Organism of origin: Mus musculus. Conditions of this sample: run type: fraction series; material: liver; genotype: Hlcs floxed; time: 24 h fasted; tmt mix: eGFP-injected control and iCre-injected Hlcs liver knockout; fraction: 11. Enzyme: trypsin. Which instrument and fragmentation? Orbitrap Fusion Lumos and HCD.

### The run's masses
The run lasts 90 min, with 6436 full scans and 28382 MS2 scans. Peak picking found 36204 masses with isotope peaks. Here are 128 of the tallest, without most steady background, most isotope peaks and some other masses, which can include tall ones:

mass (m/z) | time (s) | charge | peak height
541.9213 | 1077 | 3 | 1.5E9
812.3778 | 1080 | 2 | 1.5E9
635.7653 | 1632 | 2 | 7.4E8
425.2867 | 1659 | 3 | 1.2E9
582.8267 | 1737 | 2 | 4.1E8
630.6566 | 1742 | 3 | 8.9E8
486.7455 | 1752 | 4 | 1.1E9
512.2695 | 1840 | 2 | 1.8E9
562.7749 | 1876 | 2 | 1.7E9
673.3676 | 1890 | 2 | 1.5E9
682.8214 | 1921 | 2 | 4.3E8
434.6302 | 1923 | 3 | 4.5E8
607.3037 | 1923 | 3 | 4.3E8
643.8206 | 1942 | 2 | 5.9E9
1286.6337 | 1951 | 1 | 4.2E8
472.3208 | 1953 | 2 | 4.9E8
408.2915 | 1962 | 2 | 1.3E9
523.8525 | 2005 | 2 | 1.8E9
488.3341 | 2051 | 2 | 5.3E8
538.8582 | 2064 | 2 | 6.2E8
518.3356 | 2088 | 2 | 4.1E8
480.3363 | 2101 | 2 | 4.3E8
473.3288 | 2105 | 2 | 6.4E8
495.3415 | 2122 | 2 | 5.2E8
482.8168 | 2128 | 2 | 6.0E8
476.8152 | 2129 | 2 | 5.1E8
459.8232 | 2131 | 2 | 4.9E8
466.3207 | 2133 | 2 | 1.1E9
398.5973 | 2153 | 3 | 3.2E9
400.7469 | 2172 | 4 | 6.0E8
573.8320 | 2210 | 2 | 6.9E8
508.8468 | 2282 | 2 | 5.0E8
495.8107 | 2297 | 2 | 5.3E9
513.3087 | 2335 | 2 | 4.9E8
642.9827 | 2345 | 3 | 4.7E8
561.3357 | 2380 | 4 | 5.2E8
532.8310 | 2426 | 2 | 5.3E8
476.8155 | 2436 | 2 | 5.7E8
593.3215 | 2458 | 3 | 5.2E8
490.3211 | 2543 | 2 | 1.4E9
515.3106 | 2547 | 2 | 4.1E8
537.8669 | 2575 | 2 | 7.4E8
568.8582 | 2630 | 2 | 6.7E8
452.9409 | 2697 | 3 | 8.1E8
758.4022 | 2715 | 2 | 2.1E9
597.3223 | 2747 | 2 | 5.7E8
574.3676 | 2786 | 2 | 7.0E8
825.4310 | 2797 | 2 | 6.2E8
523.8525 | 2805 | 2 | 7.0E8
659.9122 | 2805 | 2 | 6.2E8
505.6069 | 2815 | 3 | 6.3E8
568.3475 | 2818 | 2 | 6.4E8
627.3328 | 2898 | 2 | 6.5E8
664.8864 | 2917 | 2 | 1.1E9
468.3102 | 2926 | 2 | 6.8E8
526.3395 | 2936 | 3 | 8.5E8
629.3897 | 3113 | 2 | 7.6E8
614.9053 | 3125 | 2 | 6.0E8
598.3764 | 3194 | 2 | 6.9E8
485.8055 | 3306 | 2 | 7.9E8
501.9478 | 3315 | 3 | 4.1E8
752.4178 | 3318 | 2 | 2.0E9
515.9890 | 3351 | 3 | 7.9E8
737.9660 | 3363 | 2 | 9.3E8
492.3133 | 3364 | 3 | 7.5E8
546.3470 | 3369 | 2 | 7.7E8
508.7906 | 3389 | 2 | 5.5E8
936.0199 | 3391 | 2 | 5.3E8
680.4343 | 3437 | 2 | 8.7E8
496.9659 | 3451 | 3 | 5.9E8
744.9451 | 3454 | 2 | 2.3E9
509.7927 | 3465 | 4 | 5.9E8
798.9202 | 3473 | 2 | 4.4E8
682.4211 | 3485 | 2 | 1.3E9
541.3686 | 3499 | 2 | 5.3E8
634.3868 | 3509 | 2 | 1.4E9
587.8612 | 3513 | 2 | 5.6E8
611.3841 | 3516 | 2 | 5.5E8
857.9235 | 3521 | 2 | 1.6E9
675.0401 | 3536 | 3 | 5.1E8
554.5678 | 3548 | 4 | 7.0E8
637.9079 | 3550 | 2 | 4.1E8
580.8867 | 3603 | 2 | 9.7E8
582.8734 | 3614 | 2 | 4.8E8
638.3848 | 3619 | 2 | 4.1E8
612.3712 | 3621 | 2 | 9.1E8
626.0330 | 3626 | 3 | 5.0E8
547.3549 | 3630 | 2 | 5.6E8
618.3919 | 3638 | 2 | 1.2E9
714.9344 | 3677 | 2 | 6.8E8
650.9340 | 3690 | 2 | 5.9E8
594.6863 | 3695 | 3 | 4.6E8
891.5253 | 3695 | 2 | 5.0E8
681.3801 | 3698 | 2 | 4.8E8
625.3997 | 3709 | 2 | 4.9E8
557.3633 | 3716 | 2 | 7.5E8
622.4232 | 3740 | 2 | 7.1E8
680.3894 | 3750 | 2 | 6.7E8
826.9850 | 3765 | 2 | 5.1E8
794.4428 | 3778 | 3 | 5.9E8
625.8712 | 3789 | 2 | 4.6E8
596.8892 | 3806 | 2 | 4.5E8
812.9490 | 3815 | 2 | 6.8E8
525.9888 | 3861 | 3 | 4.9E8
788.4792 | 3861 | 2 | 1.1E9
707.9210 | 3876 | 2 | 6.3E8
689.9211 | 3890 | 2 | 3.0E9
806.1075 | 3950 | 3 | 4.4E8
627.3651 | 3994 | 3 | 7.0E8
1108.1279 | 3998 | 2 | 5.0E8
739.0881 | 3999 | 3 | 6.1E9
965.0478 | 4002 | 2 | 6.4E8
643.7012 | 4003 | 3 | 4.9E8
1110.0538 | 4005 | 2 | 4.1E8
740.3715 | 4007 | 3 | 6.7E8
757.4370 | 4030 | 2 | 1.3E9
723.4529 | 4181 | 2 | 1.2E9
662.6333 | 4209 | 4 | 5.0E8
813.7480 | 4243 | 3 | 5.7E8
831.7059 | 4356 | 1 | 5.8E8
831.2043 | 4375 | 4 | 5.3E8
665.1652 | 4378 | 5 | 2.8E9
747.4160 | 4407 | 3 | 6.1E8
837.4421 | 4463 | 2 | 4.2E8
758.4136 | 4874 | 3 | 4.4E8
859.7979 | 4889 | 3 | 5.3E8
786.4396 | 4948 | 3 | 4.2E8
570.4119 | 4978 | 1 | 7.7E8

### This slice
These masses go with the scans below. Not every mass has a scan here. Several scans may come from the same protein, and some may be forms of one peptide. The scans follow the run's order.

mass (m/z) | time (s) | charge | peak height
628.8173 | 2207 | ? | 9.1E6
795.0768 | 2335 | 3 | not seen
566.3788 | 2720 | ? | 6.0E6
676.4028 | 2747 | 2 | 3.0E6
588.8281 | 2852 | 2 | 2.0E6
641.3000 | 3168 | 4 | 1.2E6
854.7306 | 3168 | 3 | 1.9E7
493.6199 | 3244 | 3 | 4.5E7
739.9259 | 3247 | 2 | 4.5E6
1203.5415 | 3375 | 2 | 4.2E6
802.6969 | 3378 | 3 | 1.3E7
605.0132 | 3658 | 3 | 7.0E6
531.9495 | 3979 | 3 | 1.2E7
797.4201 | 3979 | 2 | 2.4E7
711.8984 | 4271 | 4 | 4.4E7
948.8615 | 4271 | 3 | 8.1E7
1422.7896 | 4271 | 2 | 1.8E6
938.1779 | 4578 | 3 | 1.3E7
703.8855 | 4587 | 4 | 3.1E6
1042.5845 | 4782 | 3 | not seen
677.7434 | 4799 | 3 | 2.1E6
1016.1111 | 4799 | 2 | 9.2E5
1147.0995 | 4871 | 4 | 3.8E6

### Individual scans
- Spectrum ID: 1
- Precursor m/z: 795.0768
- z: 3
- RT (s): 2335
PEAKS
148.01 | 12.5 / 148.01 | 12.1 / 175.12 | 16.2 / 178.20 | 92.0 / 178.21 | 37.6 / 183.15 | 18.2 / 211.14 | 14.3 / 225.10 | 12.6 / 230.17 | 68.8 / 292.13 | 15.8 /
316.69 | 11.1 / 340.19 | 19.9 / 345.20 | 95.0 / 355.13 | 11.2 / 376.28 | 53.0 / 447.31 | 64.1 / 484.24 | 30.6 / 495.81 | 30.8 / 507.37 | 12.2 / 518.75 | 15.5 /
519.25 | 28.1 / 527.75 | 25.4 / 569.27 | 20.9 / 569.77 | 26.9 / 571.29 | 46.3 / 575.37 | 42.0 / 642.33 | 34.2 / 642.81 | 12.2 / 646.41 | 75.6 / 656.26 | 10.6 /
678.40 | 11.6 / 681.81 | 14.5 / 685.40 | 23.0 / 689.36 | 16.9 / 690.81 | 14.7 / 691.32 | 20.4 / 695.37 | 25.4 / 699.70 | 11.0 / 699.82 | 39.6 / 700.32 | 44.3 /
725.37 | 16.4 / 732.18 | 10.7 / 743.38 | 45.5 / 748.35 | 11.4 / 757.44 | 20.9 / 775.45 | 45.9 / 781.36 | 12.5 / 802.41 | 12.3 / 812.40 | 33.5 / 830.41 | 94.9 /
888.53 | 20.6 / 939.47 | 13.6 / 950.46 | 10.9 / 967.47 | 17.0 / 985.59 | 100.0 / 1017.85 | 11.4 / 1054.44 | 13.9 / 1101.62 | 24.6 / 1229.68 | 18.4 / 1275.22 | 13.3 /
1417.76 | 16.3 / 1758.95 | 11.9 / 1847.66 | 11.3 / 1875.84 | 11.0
Fragment ions:
mz,ion
376.28,y1 +K(tmt)
447.31,y2 +A
575.37,y3 +Q
646.41,y4 +A
775.45,y5 +E
888.53,y6 +L
985.59,y7 +P
345.20,b1 +(tmt)-D
571.29,b3 +PE
642.33,b4 +A
743.38,b5 +T
830.41,b6 +S
967.47,b7 +H
484.24,b7²⁺
527.75,b8²⁺ +S
699.82,b11²⁺ +TQD
748.35,b12²⁺ +P
757.44,y5-H2O
725.37,b5-H2O
812.40,b6-H2O
518.75,b8-H2O²⁺
569.27,b9-H2O²⁺
690.81,b11-H2O²⁺
802.41,a6
939.47,a7
183.15,internal PL-CO
211.14,internal PL
225.10,internal SH
340.19,internal PLE
230.17,cleaved tag
569.77,b9-H2O²⁺+i
691.32,b11-H2O²⁺+i
700.32,b11²⁺+i
Call: (tmt)-DPEATSHSTQDPLEAQAK(tmt) - almost certain, 99%
Protein: Plasma protease C1 inhibitor (Serping1, P97290)

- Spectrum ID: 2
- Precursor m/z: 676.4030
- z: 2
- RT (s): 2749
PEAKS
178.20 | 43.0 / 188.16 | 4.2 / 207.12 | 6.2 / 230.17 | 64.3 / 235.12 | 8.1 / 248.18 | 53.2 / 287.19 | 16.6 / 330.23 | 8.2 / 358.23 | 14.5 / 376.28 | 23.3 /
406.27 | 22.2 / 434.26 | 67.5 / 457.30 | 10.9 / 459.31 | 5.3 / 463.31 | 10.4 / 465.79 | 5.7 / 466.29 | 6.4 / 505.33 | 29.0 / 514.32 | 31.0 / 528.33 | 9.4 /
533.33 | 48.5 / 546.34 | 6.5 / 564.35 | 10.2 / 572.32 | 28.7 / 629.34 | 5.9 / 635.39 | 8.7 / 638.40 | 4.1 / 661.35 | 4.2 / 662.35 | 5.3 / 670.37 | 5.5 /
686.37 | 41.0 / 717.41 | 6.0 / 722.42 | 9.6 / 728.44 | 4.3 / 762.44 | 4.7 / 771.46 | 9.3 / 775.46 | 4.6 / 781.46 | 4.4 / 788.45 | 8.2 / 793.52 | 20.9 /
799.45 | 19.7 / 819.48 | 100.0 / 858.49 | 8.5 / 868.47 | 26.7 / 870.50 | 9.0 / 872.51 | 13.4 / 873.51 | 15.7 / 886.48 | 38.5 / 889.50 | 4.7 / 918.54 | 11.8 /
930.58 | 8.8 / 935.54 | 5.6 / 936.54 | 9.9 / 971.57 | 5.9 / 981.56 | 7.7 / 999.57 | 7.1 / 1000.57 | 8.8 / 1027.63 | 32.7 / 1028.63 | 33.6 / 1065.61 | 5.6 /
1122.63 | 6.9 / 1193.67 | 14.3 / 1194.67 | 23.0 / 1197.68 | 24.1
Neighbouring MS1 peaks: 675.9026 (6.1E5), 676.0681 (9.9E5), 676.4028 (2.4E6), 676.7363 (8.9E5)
Fragment ions:
mz,ion
376.28,y1 +K(tmt)
463.31,y2 +S
564.35,y3 +T
635.39,y4 +A
722.42,y5 +S
819.48,y6 +P
918.54,y7 +V
1065.61,y8 +F
287.19,b1 +(tmt)-G
434.26,b2 +F
533.33,b3 +V
717.41,b5 +PS
788.45,b6 +A
889.50,b7 +T
546.34,y3-H2O
406.27,a2
505.33,a3
230.17,cleaved tag
Call: (tmt)-GFVPSATSK(tmt) - almost certain, 99%
Protein: Valine--tRNA ligase (Vars1, Q9Z1Q9)

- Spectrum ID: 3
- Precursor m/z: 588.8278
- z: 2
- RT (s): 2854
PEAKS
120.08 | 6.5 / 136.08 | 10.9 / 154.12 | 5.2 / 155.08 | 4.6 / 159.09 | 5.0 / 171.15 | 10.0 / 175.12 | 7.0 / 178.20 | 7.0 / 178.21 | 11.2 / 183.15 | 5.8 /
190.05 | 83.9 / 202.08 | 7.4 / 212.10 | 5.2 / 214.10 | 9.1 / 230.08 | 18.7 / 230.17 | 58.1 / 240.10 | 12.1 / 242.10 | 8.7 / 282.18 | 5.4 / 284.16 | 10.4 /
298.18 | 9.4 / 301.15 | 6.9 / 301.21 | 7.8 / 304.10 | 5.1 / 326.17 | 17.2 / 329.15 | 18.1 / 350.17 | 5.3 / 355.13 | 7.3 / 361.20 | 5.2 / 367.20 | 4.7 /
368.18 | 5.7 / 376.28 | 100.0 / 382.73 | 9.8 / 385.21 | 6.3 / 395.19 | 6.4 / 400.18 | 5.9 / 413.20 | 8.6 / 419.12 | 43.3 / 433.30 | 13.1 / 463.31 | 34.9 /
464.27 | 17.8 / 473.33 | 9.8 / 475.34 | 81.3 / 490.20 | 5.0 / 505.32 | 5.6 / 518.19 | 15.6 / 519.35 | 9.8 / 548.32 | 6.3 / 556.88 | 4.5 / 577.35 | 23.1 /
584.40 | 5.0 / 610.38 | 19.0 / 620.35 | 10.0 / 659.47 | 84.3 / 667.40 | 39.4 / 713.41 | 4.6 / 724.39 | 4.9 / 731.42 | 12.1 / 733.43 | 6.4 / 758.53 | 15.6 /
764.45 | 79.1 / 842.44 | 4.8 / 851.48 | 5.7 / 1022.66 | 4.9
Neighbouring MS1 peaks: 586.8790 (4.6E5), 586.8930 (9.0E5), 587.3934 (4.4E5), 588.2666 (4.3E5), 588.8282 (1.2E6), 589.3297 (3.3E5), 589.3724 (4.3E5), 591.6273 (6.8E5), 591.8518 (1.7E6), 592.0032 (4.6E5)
Fragment ions:
mz,ion
376.28,y1 +K(tmt)
475.34,y2 +V
659.47,y4 +AI
758.53,y5 +V
190.05,b1 +(ac)-M(ox)
304.10,b2 +N
419.12,b3 +D
518.19,b4 +V
240.10,b2-CH4SO
355.13,b3-CH4SO
490.20,a4
329.15,internal NDV
400.18,internal NDVA
230.17,cleaved tag
Call: (ac)-M(ox)NDVAIVK(tmt) - almost certain, 99%
Protein: RAC-alpha serine/threonine-protein kinase (Akt1, P31750)

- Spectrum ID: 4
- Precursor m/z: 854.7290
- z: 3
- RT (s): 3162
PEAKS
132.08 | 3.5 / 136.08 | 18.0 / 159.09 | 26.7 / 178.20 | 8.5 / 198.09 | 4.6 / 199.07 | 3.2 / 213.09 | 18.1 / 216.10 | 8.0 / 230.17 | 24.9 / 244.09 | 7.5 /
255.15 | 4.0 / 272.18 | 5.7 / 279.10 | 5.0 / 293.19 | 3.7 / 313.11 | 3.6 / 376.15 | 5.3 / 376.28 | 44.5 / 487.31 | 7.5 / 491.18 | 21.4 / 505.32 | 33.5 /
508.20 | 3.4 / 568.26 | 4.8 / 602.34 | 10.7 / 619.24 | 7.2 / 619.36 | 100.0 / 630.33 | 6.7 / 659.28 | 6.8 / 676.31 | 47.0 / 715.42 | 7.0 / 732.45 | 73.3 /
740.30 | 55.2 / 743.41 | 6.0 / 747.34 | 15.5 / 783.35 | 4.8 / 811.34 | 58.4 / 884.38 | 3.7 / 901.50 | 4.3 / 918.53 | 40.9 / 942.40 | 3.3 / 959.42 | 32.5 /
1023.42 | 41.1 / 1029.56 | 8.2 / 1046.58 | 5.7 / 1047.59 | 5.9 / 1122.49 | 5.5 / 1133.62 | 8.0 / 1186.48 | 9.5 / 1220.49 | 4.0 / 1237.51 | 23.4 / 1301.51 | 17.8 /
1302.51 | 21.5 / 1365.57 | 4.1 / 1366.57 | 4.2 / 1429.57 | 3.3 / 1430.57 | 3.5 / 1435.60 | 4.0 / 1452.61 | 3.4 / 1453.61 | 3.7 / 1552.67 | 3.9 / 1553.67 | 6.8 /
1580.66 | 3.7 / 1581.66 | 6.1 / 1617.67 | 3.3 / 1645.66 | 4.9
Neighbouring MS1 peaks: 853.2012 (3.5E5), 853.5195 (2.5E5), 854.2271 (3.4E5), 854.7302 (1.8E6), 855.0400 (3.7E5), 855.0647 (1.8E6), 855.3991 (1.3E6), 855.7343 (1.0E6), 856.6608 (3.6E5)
Fragment ions:
mz,ion
376.28,y1 +K(tmt)
505.32,y2 +E
619.36,y3 +N
732.45,y4 +L
918.53,y5 +W
1046.58,y6 +Q
1133.62,y7 +S
568.26,b4
740.30,b6 +GD
811.34,b7 +A
1023.42,b9 +PD
1186.48,b10 +Y
1301.51,b11 +D
1429.57,b12 +Q
487.31,y2-H2O
602.34,y3-NH3
715.42,y4-NH3
901.50,y5-NH3
1029.56,y6-NH3
676.31,b6-CH4SO
747.34,b7-CH4SO
959.42,b9-CH4SO
1122.49,b10-CH4SO
1237.51,b11-CH4SO
1365.57,b12-CH4SO
1452.61,b13-CH4SO
1580.66,b14-CH4SO
783.35,a7
198.09,internal QS-H2O
213.09,internal PD
216.10,internal QS
244.09,internal DQ
279.10,internal DY
376.15,internal PDY
491.18,internal PDYD
619.24,internal PDYDQ
136.08,imm. Y
159.09,imm. W
230.17,cleaved tag
1047.59,y6+i
1302.51,b11+i
1366.57,b12-CH4SO+i
1430.57,b12+i
1453.61,b13-CH4SO+i
1581.66,b14-CH4SO+i
Call: RYTM(ox)GDAPDYDQSQWLNEK(tmt) - almost certain, 99%
Protein: Glutathione S-transferase Mu 7 (Gstm7, Q80W21)

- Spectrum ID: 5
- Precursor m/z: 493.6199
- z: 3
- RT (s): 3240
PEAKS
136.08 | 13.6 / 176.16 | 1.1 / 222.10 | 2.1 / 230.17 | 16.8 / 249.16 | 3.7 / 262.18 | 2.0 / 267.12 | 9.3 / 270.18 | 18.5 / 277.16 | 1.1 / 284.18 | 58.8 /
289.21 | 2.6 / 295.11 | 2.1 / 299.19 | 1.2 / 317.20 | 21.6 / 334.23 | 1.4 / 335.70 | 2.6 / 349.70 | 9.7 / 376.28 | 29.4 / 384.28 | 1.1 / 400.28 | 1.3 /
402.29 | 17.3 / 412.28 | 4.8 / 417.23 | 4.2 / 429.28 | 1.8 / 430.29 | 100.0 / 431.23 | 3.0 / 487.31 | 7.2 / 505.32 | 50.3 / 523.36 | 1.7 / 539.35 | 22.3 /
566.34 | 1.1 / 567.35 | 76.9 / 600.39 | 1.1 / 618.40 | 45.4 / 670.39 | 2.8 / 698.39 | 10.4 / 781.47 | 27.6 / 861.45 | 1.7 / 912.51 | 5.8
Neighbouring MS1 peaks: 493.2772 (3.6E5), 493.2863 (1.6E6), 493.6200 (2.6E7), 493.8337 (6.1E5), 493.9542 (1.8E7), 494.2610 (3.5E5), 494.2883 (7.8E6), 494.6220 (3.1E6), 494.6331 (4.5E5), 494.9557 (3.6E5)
Fragment ions:
mz,ion
376.28,y1 +K(tmt)
505.32,y2 +E
618.40,y3 +L
781.47,y4 +Y
912.51,y5 +M
317.20,b1 +(tmt)-S
430.29,b2 +L
567.35,b3 +H
284.18,b3²⁺
698.39,b4 +M
349.70,b4²⁺
861.45,b5 +Y
431.23,b5²⁺
487.31,y2-H2O
600.39,y3-H2O
412.28,b2-H2O
289.21,a1
402.29,a2
539.35,a3
670.39,a4
249.16,internal YL-CO
267.12,internal MY-CO
277.16,internal YL
295.11,internal MY
136.08,imm. Y
230.17,cleaved tag
Call: (tmt)-SLHMYLEK(tmt) - almost certain, 99%
Protein: Enoyl-CoA delta isomerase 1, mitochondrial (Eci1, P42125)

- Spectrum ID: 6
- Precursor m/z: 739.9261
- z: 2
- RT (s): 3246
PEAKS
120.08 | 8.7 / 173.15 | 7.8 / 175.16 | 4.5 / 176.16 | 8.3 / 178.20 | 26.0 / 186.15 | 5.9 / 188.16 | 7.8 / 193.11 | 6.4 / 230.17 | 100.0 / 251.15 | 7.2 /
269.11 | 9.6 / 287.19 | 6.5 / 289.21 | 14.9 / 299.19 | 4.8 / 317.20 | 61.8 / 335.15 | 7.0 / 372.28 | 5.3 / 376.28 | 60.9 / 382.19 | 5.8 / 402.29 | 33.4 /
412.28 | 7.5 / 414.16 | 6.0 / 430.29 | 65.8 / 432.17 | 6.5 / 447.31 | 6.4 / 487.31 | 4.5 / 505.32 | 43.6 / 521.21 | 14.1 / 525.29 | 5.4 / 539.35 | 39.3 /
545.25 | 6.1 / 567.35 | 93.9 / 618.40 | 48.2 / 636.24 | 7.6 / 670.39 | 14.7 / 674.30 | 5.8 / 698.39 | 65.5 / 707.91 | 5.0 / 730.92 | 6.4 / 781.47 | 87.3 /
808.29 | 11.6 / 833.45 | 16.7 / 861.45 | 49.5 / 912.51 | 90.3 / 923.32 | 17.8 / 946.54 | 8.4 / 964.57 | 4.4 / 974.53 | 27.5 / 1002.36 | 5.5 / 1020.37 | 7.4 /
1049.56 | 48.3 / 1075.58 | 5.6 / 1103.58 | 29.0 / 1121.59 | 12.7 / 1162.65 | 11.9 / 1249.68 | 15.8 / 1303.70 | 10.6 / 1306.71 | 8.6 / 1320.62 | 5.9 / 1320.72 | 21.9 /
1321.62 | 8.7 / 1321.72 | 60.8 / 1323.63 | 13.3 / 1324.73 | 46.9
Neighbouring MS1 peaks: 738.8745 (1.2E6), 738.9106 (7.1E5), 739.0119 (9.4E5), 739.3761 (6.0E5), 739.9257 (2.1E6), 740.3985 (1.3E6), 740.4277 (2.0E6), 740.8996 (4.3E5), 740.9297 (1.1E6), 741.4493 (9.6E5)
Same neutral mass as scan 5, in a different charge state and at about the same time. The peaks in common include that scan's b3, b4, b5, y1, y2, y3, y4 and y5.
Fragment ions:
mz,ion
376.28,y1 +K(tmt)
505.32,y2 +E
618.40,y3 +L
781.47,y4 +Y
912.51,y5 +M
1049.56,y6 +H
525.29,y6²⁺
1162.65,y7 +L
317.20,b1 +(tmt)-S
430.29,b2 +L
567.35,b3 +H
698.39,b4 +M
861.45,b5 +Y
974.53,b6 +L
1103.58,b7 +E
487.31,y2-H2O
412.28,b2-H2O
289.21,a1
402.29,a2
539.35,a3
670.39,a4
833.45,a5
946.54,a6
1075.58,a7
730.92,p-H2O²⁺
251.15,internal LH
269.11,internal HM
382.19,internal LHM
432.17,internal HMY
545.25,internal LHMY
230.17,cleaved tag
Call: (tmt)-SLHMYLEK(tmt) - almost certain, 99%
Protein: Enoyl-CoA delta isomerase 1, mitochondrial (Eci1, P42125)

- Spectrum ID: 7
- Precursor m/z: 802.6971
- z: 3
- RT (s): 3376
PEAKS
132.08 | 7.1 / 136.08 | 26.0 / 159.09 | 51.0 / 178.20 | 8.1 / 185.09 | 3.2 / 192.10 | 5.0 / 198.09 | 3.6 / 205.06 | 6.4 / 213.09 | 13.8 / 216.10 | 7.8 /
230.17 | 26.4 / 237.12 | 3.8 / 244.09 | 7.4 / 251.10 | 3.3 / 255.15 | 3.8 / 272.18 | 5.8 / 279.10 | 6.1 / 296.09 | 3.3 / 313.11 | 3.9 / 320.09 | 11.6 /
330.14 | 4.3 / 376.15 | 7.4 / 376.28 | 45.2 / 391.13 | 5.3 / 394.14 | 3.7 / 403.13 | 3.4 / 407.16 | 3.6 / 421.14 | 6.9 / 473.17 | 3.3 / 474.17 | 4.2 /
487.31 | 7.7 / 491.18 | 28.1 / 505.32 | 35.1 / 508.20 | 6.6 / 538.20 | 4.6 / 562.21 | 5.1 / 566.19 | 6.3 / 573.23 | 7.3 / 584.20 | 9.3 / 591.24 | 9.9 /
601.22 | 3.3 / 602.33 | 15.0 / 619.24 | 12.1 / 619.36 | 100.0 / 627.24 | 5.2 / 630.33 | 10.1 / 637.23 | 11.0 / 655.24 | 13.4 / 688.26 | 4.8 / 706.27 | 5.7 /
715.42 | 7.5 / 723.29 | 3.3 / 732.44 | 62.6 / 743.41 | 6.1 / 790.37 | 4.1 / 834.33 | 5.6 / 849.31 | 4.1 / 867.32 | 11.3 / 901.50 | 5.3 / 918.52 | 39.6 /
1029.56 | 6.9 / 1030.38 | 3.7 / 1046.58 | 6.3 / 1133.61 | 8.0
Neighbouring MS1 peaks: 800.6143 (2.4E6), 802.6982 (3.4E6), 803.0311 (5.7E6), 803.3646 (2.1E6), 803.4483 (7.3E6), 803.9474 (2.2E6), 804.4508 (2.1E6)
Compared with scan 4, this peptide measures about 156.10 Da lighter. The peaks in common include that scan's y1, y2, y3, y4, y5, y6 and y7. Moved by the same mass: scan 4's b6 to 584.20 (b5 here), b7 to 655.24 (b6 here), b9 to 867.32 (b8 here), b10 to 1030.38 (b9 here).
Fragment ions:
mz,ion
376.28,y1 +K(tmt)
505.32,y2 +E
619.36,y3 +N
732.44,y4 +L
918.52,y5 +W
1046.58,y6 +Q
1133.61,y7 +S
584.20,b5
655.24,b6 +A
867.32,b8 +PD
1030.38,b9 +Y
487.31,y2-H2O
602.33,y3-NH3
715.42,y4-NH3
901.50,y5-NH3
1029.56,y6-NH3
394.14,b3-H2O
566.19,b5-H2O
591.24,b6-CH4SO
637.23,b6-H2O
849.31,b8-H2O
237.12,a2
627.24,a6
185.09,internal PD-CO
198.09,internal QS-H2O
205.06,internal M(ox)G
213.09,internal PD
216.10,internal QS
244.09,internal DQ
251.10,internal DY-CO
279.10,internal DY
320.09,internal M(ox)GD
376.15,internal PDY
391.13,internal M(ox)GDA
407.16,internal YDQ
421.14,internal TM(ox)GD
491.18,internal PDYD
619.24,internal PDYDQ
706.27,internal PDYDQS
136.08,imm. Y
159.09,imm. W
230.17,cleaved tag
Call: YTM(ox)GDAPDYDQSQWLNEK(tmt) - almost certain, 99%
Protein: Glutathione S-transferase Mu 7 (Gstm7, Q80W21)

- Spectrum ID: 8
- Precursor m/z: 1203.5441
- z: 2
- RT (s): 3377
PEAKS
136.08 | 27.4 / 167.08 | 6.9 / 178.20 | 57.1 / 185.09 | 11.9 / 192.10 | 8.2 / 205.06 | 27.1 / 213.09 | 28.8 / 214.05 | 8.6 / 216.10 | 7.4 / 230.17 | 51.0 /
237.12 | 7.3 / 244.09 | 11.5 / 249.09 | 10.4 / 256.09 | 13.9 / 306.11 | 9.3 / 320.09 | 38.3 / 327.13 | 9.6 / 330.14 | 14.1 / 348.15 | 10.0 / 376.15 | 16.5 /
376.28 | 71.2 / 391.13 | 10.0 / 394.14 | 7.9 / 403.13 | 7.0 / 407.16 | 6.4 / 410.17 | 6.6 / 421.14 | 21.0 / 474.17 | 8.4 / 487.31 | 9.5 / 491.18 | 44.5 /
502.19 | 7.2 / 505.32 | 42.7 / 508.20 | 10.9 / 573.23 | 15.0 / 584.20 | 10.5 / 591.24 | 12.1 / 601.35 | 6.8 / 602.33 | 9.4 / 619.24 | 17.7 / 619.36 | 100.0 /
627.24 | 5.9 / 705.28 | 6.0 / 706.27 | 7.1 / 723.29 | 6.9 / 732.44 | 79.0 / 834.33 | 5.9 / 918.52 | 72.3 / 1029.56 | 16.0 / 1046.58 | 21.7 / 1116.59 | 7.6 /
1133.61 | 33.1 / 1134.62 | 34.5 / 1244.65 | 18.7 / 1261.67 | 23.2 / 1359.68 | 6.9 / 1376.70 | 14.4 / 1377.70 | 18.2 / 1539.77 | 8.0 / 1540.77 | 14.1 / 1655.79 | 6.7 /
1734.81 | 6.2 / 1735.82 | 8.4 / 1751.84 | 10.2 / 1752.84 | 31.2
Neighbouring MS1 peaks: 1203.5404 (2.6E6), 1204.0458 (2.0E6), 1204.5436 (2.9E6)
The same neutral mass as scan 7, in a different charge state and at about the same time. The peaks in common include scan 7's b5, y1, y2, y3, y4, y5, y6 and y7.
Fragment ions:
mz,ion
376.28,y1 +K(tmt)
505.32,y2 +E
619.36,y3 +N
732.44,y4 +L
918.52,y5 +W
1046.58,y6 +Q
1133.61,y7 +S
1261.67,y8 +Q
1376.70,y9 +D
1539.77,y10 +Y
1751.84,y12 +PD
584.20,b5
487.31,y2-H2O
601.35,y3-H2O
602.33,y3-NH3
1029.56,y6-NH3
1116.59,y7-NH3
1244.65,y8-NH3
1359.68,y9-NH3
1734.81,y12-NH3
348.15,b3-CH4SO
394.14,b3-H2O
591.24,b6-CH4SO
237.12,a2
185.09,internal PD-CO
205.06,internal M(ox)G
213.09,internal PD
216.10,internal QS
244.09,internal DQ
249.09,internal TM(ox)
306.11,internal TM(ox)G
320.09,internal M(ox)GD
376.15,internal PDY
391.13,internal M(ox)GDA
407.16,internal YDQ
421.14,internal TM(ox)GD
491.18,internal PDYD
619.24,internal PDYDQ
706.27,internal PDYDQS
136.08,imm. Y
230.17,cleaved tag
1134.62,y7+i
1377.70,y9+i
1540.77,y10+i
1735.82,y12-NH3+i
Call: YTM(ox)GDAPDYDQSQWLNEK(tmt) - almost certain, 99%
Protein: Glutathione S-transferase Mu 7 (Gstm7, Q80W21)

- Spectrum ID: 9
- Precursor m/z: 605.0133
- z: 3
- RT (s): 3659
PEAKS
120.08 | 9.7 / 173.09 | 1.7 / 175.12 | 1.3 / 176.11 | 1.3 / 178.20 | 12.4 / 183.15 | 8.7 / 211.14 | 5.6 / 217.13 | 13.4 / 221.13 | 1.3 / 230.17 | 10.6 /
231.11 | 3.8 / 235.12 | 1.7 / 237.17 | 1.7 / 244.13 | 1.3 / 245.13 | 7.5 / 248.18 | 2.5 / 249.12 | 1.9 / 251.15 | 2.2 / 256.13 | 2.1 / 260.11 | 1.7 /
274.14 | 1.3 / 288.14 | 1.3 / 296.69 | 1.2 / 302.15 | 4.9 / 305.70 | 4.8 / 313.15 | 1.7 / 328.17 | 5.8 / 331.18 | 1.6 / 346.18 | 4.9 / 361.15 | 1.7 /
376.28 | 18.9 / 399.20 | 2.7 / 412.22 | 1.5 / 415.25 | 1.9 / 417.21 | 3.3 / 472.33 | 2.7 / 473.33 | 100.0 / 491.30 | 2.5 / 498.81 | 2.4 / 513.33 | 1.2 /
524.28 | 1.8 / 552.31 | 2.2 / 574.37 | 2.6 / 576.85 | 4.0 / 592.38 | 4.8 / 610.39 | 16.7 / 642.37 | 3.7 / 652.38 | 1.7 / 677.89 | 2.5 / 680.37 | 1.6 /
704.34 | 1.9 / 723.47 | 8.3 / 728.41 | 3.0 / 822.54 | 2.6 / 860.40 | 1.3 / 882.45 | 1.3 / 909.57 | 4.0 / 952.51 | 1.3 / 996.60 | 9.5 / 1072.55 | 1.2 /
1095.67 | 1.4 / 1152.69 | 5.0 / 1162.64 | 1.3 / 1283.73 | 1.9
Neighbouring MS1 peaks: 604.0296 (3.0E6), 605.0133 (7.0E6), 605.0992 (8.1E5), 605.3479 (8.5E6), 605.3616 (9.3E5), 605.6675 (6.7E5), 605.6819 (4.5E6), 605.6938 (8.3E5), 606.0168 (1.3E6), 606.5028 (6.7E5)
Fragment ions:
mz,ion
376.28,y1 +K(tmt)
473.33,y2 +P
237.17,y2²⁺
610.39,y3 +H
305.70,y3²⁺
723.47,y4 +I
822.54,y5 +V
909.57,y6 +S
996.60,y7 +S
498.81,y7²⁺
1095.67,y8 +V
1152.69,y9 +G
576.85,y9²⁺
1283.73,y10 +M
642.37,y10²⁺
677.89,y11²⁺ +A
728.41,y12²⁺ +T
211.14,b2 +LP
592.38,y3-H2O
1072.55,b11-H2O
183.15,a2
173.09,internal TA
217.13,internal PF-CO
221.13,internal FT-CO
231.11,internal FT-H2O
235.12,internal HP
244.13,internal GVS
245.13,internal PF
249.12,internal FT
251.15,internal IH
256.13,internal VSS-H2O
260.11,internal AMG
274.14,internal VSS
288.14,internal MGV
328.17,internal PFT-H2O
346.18,internal PFT
361.15,internal TAMG
417.21,internal PFTA
120.08,imm. F
230.17,cleaved tag
Call: LPFTAMGVSSVIHPK(tmt) - almost certain, 99%
Protein: Oxygen-dependent coproporphyrinogen-III oxidase, mitochondrial (Cpox, P36552)

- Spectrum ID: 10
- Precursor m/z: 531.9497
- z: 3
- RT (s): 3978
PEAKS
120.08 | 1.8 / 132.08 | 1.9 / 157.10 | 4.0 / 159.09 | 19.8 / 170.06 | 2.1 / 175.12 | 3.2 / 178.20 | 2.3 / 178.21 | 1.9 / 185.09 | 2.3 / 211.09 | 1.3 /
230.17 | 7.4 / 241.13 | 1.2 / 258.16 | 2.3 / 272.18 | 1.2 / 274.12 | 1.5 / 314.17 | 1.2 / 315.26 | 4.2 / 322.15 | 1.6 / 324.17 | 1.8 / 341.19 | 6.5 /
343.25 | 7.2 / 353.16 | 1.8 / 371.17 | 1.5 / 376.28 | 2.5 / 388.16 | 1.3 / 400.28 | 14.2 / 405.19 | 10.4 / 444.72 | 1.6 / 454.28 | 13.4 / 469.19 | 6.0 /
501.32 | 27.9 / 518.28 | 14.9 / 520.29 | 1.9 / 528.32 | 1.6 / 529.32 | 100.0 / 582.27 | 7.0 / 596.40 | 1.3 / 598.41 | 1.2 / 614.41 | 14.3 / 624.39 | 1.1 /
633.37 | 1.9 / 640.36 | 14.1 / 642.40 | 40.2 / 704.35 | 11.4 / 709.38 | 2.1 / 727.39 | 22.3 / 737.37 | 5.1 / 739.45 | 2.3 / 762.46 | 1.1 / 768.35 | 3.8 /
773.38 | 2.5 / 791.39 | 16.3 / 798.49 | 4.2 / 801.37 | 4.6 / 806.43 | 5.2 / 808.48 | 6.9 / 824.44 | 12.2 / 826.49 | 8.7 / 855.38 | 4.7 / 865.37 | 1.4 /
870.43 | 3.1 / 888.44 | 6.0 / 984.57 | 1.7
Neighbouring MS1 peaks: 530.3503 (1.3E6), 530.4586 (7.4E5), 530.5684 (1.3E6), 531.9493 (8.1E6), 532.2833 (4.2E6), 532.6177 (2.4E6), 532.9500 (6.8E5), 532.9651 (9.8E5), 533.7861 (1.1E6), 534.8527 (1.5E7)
Fragment ions:
mz,ion
175.12,y1 +R
322.15,y2 +M(ox)
469.19,y3 +M(ox)
582.27,y4 +I
768.35,y5 +W
855.38,y6 +S
343.25,b1 +(tmt)-L
400.28,b2 +G
529.32,b3 +E
642.40,b4 +L
739.45,b5 +P
826.49,b6 +S
258.16,y2-CH4SO
405.19,y3-CH4SO
518.28,y4-CH4SO
704.35,y5-CH4SO
791.39,y6-CH4SO
888.44,y7-CH4SO
624.39,b4-H2O
808.48,b6-H2O
315.26,a1
501.32,a3
614.41,a4
798.49,a6
157.10,internal PS-CO
185.09,internal PS
274.12,internal SW
353.16,internal PSW-H2O
371.17,internal PSW
159.09,imm. W
230.17,cleaved tag
Call: (tmt)-LGELPSWIM(ox)M(ox)R - almost certain, 99%
Protein: ATP synthase F(0) complex subunit f, mitochondrial (Atp5mf, P56135)

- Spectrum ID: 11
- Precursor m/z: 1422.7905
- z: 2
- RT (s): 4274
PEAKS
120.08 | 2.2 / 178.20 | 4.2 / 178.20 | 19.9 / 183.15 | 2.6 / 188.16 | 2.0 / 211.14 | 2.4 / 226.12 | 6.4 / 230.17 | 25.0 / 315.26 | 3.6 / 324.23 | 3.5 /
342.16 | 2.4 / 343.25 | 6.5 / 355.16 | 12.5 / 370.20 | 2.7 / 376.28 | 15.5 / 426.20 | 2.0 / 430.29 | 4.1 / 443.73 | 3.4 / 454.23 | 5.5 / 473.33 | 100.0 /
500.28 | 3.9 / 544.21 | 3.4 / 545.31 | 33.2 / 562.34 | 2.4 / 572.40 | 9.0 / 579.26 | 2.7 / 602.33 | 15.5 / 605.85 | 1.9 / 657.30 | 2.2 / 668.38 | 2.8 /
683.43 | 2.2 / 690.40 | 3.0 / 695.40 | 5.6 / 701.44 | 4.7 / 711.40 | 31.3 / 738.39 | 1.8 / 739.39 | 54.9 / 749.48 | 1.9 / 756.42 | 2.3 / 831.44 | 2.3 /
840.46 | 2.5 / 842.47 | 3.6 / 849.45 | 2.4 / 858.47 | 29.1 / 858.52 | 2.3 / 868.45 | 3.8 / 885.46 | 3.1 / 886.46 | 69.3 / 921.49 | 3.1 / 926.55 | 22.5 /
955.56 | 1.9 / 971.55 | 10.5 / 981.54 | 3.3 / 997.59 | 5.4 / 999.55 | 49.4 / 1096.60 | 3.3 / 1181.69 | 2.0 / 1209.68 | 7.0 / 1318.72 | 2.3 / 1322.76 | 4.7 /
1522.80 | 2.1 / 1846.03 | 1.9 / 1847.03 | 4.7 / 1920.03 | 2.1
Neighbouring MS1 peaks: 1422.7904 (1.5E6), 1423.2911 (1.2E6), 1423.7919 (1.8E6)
Fragment ions:
mz,ion
376.28,y1 +K(tmt)
473.33,y2 +P
572.40,y3 +V
701.44,y4 +E
926.55,y6 +PQ
997.59,y7 +A
1318.72,y10 +GTY
1522.80,y12 +GF
1846.03,y15 +PIL
343.25,b1 +(tmt)-L
430.29,b2 +S
545.31,b3 +D
602.33,b4 +G
739.39,b5 +H
886.46,b6 +F
999.55,b7 +I
1096.60,b8 +P
1209.68,b9 +I
1322.76,b10 +L
690.40,b11²⁺ +G
683.43,y4-H2O
971.55,y16-NH3²⁺
868.45,b6-H2O
981.54,b7-H2O
315.26,a1
711.40,a5
858.47,a6
1181.69,a9
183.15,internal IP-CO
211.14,internal IP
226.12,internal PQ
324.23,internal IPI
342.16,internal GHF
355.16,internal PQE
426.20,internal APQE
454.23,internal PQEV
120.08,imm. F
230.17,cleaved tag
Call: (tmt)-LSDGHFIPILGFGTYAPQEVPK(tmt) - almost certain, 99%
Protein: Estradiol 17 beta-dehydrogenase 5 (Akr1c6, P70694)

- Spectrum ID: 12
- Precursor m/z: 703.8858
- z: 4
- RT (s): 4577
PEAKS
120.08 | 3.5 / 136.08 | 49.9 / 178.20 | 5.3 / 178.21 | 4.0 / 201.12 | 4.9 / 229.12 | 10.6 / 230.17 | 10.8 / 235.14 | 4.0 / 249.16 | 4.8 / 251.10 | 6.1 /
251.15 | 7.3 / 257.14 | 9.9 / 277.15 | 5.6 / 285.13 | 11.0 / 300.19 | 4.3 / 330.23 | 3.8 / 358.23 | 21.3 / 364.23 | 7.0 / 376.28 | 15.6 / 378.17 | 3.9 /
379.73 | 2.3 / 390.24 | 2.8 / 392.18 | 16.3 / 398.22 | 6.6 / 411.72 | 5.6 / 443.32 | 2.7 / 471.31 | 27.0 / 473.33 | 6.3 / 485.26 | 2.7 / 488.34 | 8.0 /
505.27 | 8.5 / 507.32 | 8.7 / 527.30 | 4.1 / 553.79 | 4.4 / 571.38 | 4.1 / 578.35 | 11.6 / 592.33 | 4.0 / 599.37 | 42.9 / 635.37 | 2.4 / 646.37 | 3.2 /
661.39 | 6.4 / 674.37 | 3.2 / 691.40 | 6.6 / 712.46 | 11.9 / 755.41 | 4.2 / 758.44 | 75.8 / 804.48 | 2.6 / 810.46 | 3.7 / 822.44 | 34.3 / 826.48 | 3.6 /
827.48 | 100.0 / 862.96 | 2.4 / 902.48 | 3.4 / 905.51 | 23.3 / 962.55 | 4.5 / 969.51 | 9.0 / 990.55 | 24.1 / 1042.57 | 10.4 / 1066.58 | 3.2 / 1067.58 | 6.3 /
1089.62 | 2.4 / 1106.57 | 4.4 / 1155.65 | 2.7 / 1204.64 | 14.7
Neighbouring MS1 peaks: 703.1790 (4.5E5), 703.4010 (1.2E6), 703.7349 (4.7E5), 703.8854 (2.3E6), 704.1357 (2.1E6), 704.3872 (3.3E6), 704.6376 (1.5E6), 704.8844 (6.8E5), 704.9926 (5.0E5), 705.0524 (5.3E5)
Fragment ions:
mz,ion
376.28,y1 +K(tmt)
507.32,y2 +M
578.35,y3 +A
822.44,y5 +PM(ox)
411.72,y5²⁺
969.51,y6 +F
485.26,y6²⁺
1106.57,y7 +H
553.79,y7²⁺
358.23,b1 +(tmt)-Q
471.31,b2 +L
599.37,b3 +Q
712.46,b4 +L
827.48,b5 +D
990.55,b6 +Y
1089.62,b7 +V
1204.64,b8 +D
661.39,y4-CH4SO
758.44,y5-CH4SO
379.73,y5-CH4SO²⁺
905.51,y6-CH4SO
1042.57,y7-CH4SO
1155.65,y8-CH4SO
810.46,b5-NH3
330.23,a1
443.32,a2
571.38,a3
962.55,a6
201.12,internal LD-CO
229.12,internal LD
249.16,internal LY-CO
251.15,internal IH
257.14,internal HF-CO
277.15,internal LY
285.13,internal HF
364.23,internal LIH
378.17,internal DYV
390.24,internal LYL
392.18,internal LDY
398.22,internal IHF
505.27,internal DLYL
527.30,internal YLIH
120.08,imm. F
136.08,imm. Y
230.17,cleaved tag
Call: (tmt)-QLQLDYVDLYLIHFPM(ox)AMK(tmt) - almost certain, 98%
Protein: Estradiol 17 beta-dehydrogenase 5 (Akr1c6, P70694)

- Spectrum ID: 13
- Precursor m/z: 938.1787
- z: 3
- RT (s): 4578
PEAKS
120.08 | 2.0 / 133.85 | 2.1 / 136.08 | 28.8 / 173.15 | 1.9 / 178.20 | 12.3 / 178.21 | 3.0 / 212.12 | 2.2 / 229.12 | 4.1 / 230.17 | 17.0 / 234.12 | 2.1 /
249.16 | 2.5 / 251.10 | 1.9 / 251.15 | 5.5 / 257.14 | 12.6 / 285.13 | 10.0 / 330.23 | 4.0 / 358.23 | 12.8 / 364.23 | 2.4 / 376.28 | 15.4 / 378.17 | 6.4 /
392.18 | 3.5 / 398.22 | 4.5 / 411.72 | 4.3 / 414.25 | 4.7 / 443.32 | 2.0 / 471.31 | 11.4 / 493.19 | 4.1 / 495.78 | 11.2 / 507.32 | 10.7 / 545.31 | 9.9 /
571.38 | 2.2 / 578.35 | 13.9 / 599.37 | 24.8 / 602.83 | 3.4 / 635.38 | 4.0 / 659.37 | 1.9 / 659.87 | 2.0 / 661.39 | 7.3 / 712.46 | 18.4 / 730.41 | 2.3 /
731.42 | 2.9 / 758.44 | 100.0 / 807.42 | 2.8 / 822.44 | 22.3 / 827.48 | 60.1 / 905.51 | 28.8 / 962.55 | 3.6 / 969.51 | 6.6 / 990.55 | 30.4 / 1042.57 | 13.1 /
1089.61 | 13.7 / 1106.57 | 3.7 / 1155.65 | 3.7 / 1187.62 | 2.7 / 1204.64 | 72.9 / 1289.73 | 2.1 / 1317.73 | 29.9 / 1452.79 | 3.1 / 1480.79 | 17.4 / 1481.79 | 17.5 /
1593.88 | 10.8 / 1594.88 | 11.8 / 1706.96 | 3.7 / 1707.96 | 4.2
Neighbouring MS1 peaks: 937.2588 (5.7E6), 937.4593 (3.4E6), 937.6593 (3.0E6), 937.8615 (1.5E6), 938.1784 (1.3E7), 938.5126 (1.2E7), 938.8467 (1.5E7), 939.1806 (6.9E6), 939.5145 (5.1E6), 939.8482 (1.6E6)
Same neutral mass as scan 12, at another charge and at about the same time. Recurring here: that scan's b8, y1, y2, y3, y5, y5²⁺, y6 and y7.
Fragment ions:
mz,ion
376.28,y1 +K(tmt)
507.32,y2 +M
578.35,y3 +A
822.44,y5 +PM(ox)
411.72,y5²⁺
969.51,y6 +F
1106.57,y7 +H
358.23,b1 +(tmt)-Q
471.31,b2 +L
599.37,b3 +Q
712.46,b4 +L
827.48,b5 +D
990.55,b6 +Y
1089.61,b7 +V
1204.64,b8 +D
1317.73,b9 +L
1480.79,b10 +Y
1593.88,b11 +L
1706.96,b12 +I
661.39,y4-CH4SO
758.44,y5-CH4SO
905.51,y6-CH4SO
1042.57,y7-CH4SO
1155.65,y8-CH4SO
1187.62,b8-NH3
330.23,a1
443.32,a2
571.38,a3
962.55,a6
1289.73,a9
1452.79,a10
229.12,internal LD
251.15,internal IH
257.14,internal HF-CO
285.13,internal HF
364.23,internal LIH
378.17,internal DYV
392.18,internal LDY
398.22,internal IHF
493.19,internal DYVD
120.08,imm. F
136.08,imm. Y
230.17,cleaved tag
1481.79,b10+i
1594.88,b11+i
1707.96,b12+i
Call: (tmt)-QLQLDYVDLYLIHFPM(ox)AMK(tmt) - almost certain, 98%
Protein: Estradiol 17 beta-dehydrogenase 5 (Akr1c6, P70694)

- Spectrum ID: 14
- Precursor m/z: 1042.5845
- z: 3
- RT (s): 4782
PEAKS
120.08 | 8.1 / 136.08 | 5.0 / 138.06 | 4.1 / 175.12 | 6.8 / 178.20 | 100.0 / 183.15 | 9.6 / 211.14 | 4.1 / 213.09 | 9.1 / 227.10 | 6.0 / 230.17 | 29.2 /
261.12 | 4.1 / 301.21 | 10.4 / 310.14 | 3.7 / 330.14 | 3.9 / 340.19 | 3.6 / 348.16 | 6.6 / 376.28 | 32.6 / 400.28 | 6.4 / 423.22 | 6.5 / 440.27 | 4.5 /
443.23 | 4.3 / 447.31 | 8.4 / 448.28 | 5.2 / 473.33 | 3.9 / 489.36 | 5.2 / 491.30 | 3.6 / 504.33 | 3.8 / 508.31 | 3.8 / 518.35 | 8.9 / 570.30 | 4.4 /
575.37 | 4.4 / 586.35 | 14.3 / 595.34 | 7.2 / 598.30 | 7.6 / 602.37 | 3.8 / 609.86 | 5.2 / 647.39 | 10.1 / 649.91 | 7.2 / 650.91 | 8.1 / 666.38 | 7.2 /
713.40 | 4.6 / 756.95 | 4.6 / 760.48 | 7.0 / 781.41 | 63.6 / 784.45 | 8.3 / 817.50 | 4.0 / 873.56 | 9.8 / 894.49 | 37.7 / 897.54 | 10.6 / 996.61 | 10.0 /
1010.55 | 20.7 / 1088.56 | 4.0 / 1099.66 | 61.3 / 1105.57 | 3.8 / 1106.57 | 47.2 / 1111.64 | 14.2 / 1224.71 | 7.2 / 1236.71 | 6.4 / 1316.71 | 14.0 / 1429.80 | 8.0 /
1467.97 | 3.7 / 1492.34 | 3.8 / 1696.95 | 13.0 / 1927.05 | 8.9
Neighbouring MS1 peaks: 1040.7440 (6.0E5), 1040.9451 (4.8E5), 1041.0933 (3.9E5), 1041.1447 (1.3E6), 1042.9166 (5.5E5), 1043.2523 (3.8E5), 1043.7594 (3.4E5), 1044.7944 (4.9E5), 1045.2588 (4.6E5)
Fragment ions:
mz,ion
376.28,y1 +K(tmt)
447.31,y2 +A
518.35,y3 +A
647.39,y4 +E
760.48,y5 +L
873.56,y6 +L
1099.66,y8 +PE
1236.71,y9 +H
1696.95,y13
301.21,b1 +(tmt)-A
448.28,b2 +F
595.34,b3 +F
666.38,b4 +A
781.41,b5 +D
894.49,b6 +L
1106.57,b8 +PD
1316.71,b10 +PL
1429.80,b11 +I
609.86,y9-H2O²⁺
1088.56,b8-H2O
183.15,internal LP-CO
211.14,internal LP
213.09,internal PD
227.10,internal PE
261.12,internal PY
310.14,internal PDP
330.14,internal PYS-H2O
340.19,internal PEL
348.16,internal PYS
423.22,internal LPDP
598.30,internal PYSLH
120.08,imm. F
136.08,imm. Y
230.17,cleaved tag
Call: (tmt)-AFFADLPDPLIPYSLHPELLEAAK(tmt) - almost certain, 99%
Protein: Rho GTPase-activating protein 5 (Arhgap5, P97393)

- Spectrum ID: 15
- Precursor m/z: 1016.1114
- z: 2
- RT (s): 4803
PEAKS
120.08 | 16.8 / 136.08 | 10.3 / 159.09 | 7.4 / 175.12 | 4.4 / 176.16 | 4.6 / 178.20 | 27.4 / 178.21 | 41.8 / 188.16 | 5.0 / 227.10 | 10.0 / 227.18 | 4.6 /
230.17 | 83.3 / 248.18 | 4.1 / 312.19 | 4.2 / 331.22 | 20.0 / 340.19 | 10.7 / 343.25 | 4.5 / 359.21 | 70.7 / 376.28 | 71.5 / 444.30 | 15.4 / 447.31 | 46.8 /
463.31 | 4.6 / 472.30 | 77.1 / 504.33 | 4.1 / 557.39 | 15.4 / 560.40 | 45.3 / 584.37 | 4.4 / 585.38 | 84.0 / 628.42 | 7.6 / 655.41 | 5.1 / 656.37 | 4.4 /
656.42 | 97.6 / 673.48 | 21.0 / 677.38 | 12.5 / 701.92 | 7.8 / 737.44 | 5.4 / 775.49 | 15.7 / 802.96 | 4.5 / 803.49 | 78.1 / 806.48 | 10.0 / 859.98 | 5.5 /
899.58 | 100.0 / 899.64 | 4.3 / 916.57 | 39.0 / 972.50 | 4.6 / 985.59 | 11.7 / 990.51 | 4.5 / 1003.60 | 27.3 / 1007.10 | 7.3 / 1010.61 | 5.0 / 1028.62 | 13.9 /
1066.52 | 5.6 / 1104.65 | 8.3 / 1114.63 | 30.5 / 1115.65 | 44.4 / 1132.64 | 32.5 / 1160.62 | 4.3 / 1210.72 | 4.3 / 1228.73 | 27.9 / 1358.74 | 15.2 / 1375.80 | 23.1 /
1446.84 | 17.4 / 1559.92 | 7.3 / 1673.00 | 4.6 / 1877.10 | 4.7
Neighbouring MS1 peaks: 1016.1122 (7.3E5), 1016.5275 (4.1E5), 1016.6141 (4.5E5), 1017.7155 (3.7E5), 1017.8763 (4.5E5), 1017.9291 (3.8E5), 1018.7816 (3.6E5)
Fragment ions:
mz,ion
376.28,y1 +K(tmt)
447.31,y2 +A
560.40,y3 +L
673.48,y4 +I
899.58,y6 +PE
1028.62,y7 +E
1115.65,y8 +S
1228.73,y9 +L
1375.80,y10 +F
1446.84,y11 +A
1559.92,y12 +L
1673.00,y13 +L
359.21,b1 +(tmt)-E
472.30,b2 +L
585.38,b3 +L
656.42,b4 +A
803.49,b5 +F
916.57,b6 +L
1003.60,b7 +S
1132.64,b8 +E
1358.74,b10 +PE
1010.61,y7-H2O
1210.72,y9-H2O
985.59,b7-H2O
1114.63,b8-H2O
331.22,a1
444.30,a2
557.39,a3
628.42,a4
775.49,a5
1104.65,a8
1007.10,p-H2O²⁺
227.10,internal EP
227.18,internal LL
340.19,internal PEI
120.08,imm. F
230.17,cleaved tag
Call: (tmt)-ELLAFLSEPEILAK(tmt) - almost certain, 99%
Protein: RAB7A-interacting MON1-CCZ1 complex subunit 1 (Rimoc1, Q8BR90)

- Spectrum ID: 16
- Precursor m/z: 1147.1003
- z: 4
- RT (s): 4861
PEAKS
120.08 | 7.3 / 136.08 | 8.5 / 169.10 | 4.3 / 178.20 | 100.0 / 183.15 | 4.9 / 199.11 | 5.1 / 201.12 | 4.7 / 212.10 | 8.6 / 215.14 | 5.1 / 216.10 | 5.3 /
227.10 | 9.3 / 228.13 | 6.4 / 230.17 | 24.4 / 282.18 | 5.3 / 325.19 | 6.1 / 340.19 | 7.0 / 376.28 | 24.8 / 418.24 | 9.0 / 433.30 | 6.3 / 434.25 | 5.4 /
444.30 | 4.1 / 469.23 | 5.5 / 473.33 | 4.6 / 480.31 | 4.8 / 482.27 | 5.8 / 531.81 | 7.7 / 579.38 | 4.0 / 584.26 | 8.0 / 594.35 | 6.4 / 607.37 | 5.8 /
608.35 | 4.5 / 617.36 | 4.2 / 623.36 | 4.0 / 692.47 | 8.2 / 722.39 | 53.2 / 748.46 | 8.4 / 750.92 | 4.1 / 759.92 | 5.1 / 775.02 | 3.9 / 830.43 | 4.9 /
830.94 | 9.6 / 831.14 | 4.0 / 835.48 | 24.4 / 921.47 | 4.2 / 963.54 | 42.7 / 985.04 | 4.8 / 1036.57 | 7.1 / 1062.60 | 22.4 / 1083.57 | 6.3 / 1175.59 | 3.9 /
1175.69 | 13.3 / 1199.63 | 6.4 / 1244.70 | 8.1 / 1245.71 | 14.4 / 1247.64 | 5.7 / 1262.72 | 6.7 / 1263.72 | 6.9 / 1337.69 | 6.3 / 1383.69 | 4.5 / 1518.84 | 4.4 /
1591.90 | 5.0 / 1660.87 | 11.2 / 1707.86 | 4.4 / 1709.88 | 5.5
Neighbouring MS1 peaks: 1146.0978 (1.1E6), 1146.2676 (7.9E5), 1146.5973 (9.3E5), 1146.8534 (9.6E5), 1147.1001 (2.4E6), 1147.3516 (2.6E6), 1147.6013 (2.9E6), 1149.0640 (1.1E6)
Fragment ions:
mz,ion
376.28,y1 +K(tmt)
594.35,y3 +MS
1083.57,y7
1383.69,y9 +HY
444.30,b2 +(tmt)-TL
607.37,b3 +Y
722.39,b4 +D
835.48,b5 +I
963.54,b6 +Q
1062.60,b7 +V
1175.69,b8 +L
1262.72,b9 +S
1244.70,b9-H2O
1660.87,b27-NH3²⁺
199.11,internal PE-CO
201.12,internal LS
212.10,internal PN
216.10,internal SQ
227.10,internal PE
228.13,internal QV
325.19,internal LPN
340.19,internal LPE
469.23,internal PEIE
584.26,internal PEIED
120.08,imm. F
136.08,imm. Y
230.17,cleaved tag
1245.71,b9-H2O+i
1263.72,b9+i
Call: (tmt)-TLYDIQVLSLSQLPEIEDM(ox)EISLPNIHYFNIDMSK(tmt) as its M+2 isotope - highly likely, 85%
Protein: Uricase (Uox, P25688)

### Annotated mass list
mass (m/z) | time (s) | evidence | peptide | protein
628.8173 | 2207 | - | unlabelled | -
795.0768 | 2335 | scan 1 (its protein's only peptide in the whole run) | (tmt)-DPEATSHSTQDPLEAQAK(tmt) | Serping1 (rests on one peptide)
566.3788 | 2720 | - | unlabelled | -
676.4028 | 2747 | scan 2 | (tmt)-GFVPSATSK(tmt) | Vars1
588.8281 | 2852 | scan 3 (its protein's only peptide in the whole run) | (ac)-M(ox)NDVAIVK(tmt) | Akt1 (rests on one peptide)
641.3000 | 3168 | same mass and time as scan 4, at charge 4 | RYTM(ox)GDAPDYDQSQWLNEK(tmt) | Gstm7
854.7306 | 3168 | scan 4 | RYTM(ox)GDAPDYDQSQWLNEK(tmt) | Gstm7
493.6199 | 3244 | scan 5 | (tmt)-SLHMYLEK(tmt) | Eci1
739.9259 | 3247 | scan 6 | (tmt)-SLHMYLEK(tmt) | Eci1
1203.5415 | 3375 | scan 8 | YTM(ox)GDAPDYDQSQWLNEK(tmt) | Gstm7
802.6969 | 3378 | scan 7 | YTM(ox)GDAPDYDQSQWLNEK(tmt) | Gstm7
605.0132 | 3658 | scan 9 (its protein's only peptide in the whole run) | LPFTAMGVSSVIHPK(tmt) | Cpox (rests on one peptide)
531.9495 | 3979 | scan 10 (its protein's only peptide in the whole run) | (tmt)-LGELPSWIM(ox)M(ox)R | Atp5mf (rests on one peptide)
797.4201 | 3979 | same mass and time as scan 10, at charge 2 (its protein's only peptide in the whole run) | (tmt)-LGELPSWIM(ox)M(ox)R | Atp5mf (rests on one peptide)
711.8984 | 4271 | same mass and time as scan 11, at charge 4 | (tmt)-LSDGHFIPILGFGTYAPQEVPK(tmt) | Akr1c6
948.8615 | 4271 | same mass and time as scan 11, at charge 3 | (tmt)-LSDGHFIPILGFGTYAPQEVPK(tmt) | Akr1c6
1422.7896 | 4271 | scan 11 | (tmt)-LSDGHFIPILGFGTYAPQEVPK(tmt) | Akr1c6
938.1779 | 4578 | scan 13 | (tmt)-QLQLDYVDLYLIHFPM(ox)AMK(tmt) | Akr1c6
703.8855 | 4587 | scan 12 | (tmt)-QLQLDYVDLYLIHFPM(ox)AMK(tmt) | Akr1c6
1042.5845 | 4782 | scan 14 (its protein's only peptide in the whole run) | (tmt)-AFFADLPDPLIPYSLHPELLEAAK(tmt) | Arhgap5 (rests on one peptide)
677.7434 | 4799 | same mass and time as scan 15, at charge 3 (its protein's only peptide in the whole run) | (tmt)-ELLAFLSEPEILAK(tmt) | Rimoc1 (rests on one peptide)
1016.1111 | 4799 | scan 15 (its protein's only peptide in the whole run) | (tmt)-ELLAFLSEPEILAK(tmt) | Rimoc1 (rests on one peptide)
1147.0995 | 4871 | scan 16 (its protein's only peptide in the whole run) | (tmt)-TLYDIQVLSLSQLPEIEDM(ox)EISLPNIHYFNIDMSK(tmt) as its M+2 isotope | Uox (rests on one peptide)

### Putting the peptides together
- Scans 4, 7 and 8: 2 peptides of Glutathione S-transferase Mu 7 (Gstm7, Q80W21). These scans cover residues 32-50 of its 218 residues.
- Scans 11, 12 and 13: 2 peptides of Estradiol 17 beta-dehydrogenase 5 (Akr1c6, P70694). These scans cover residues 10-31 and 105-123 of its 323 residues.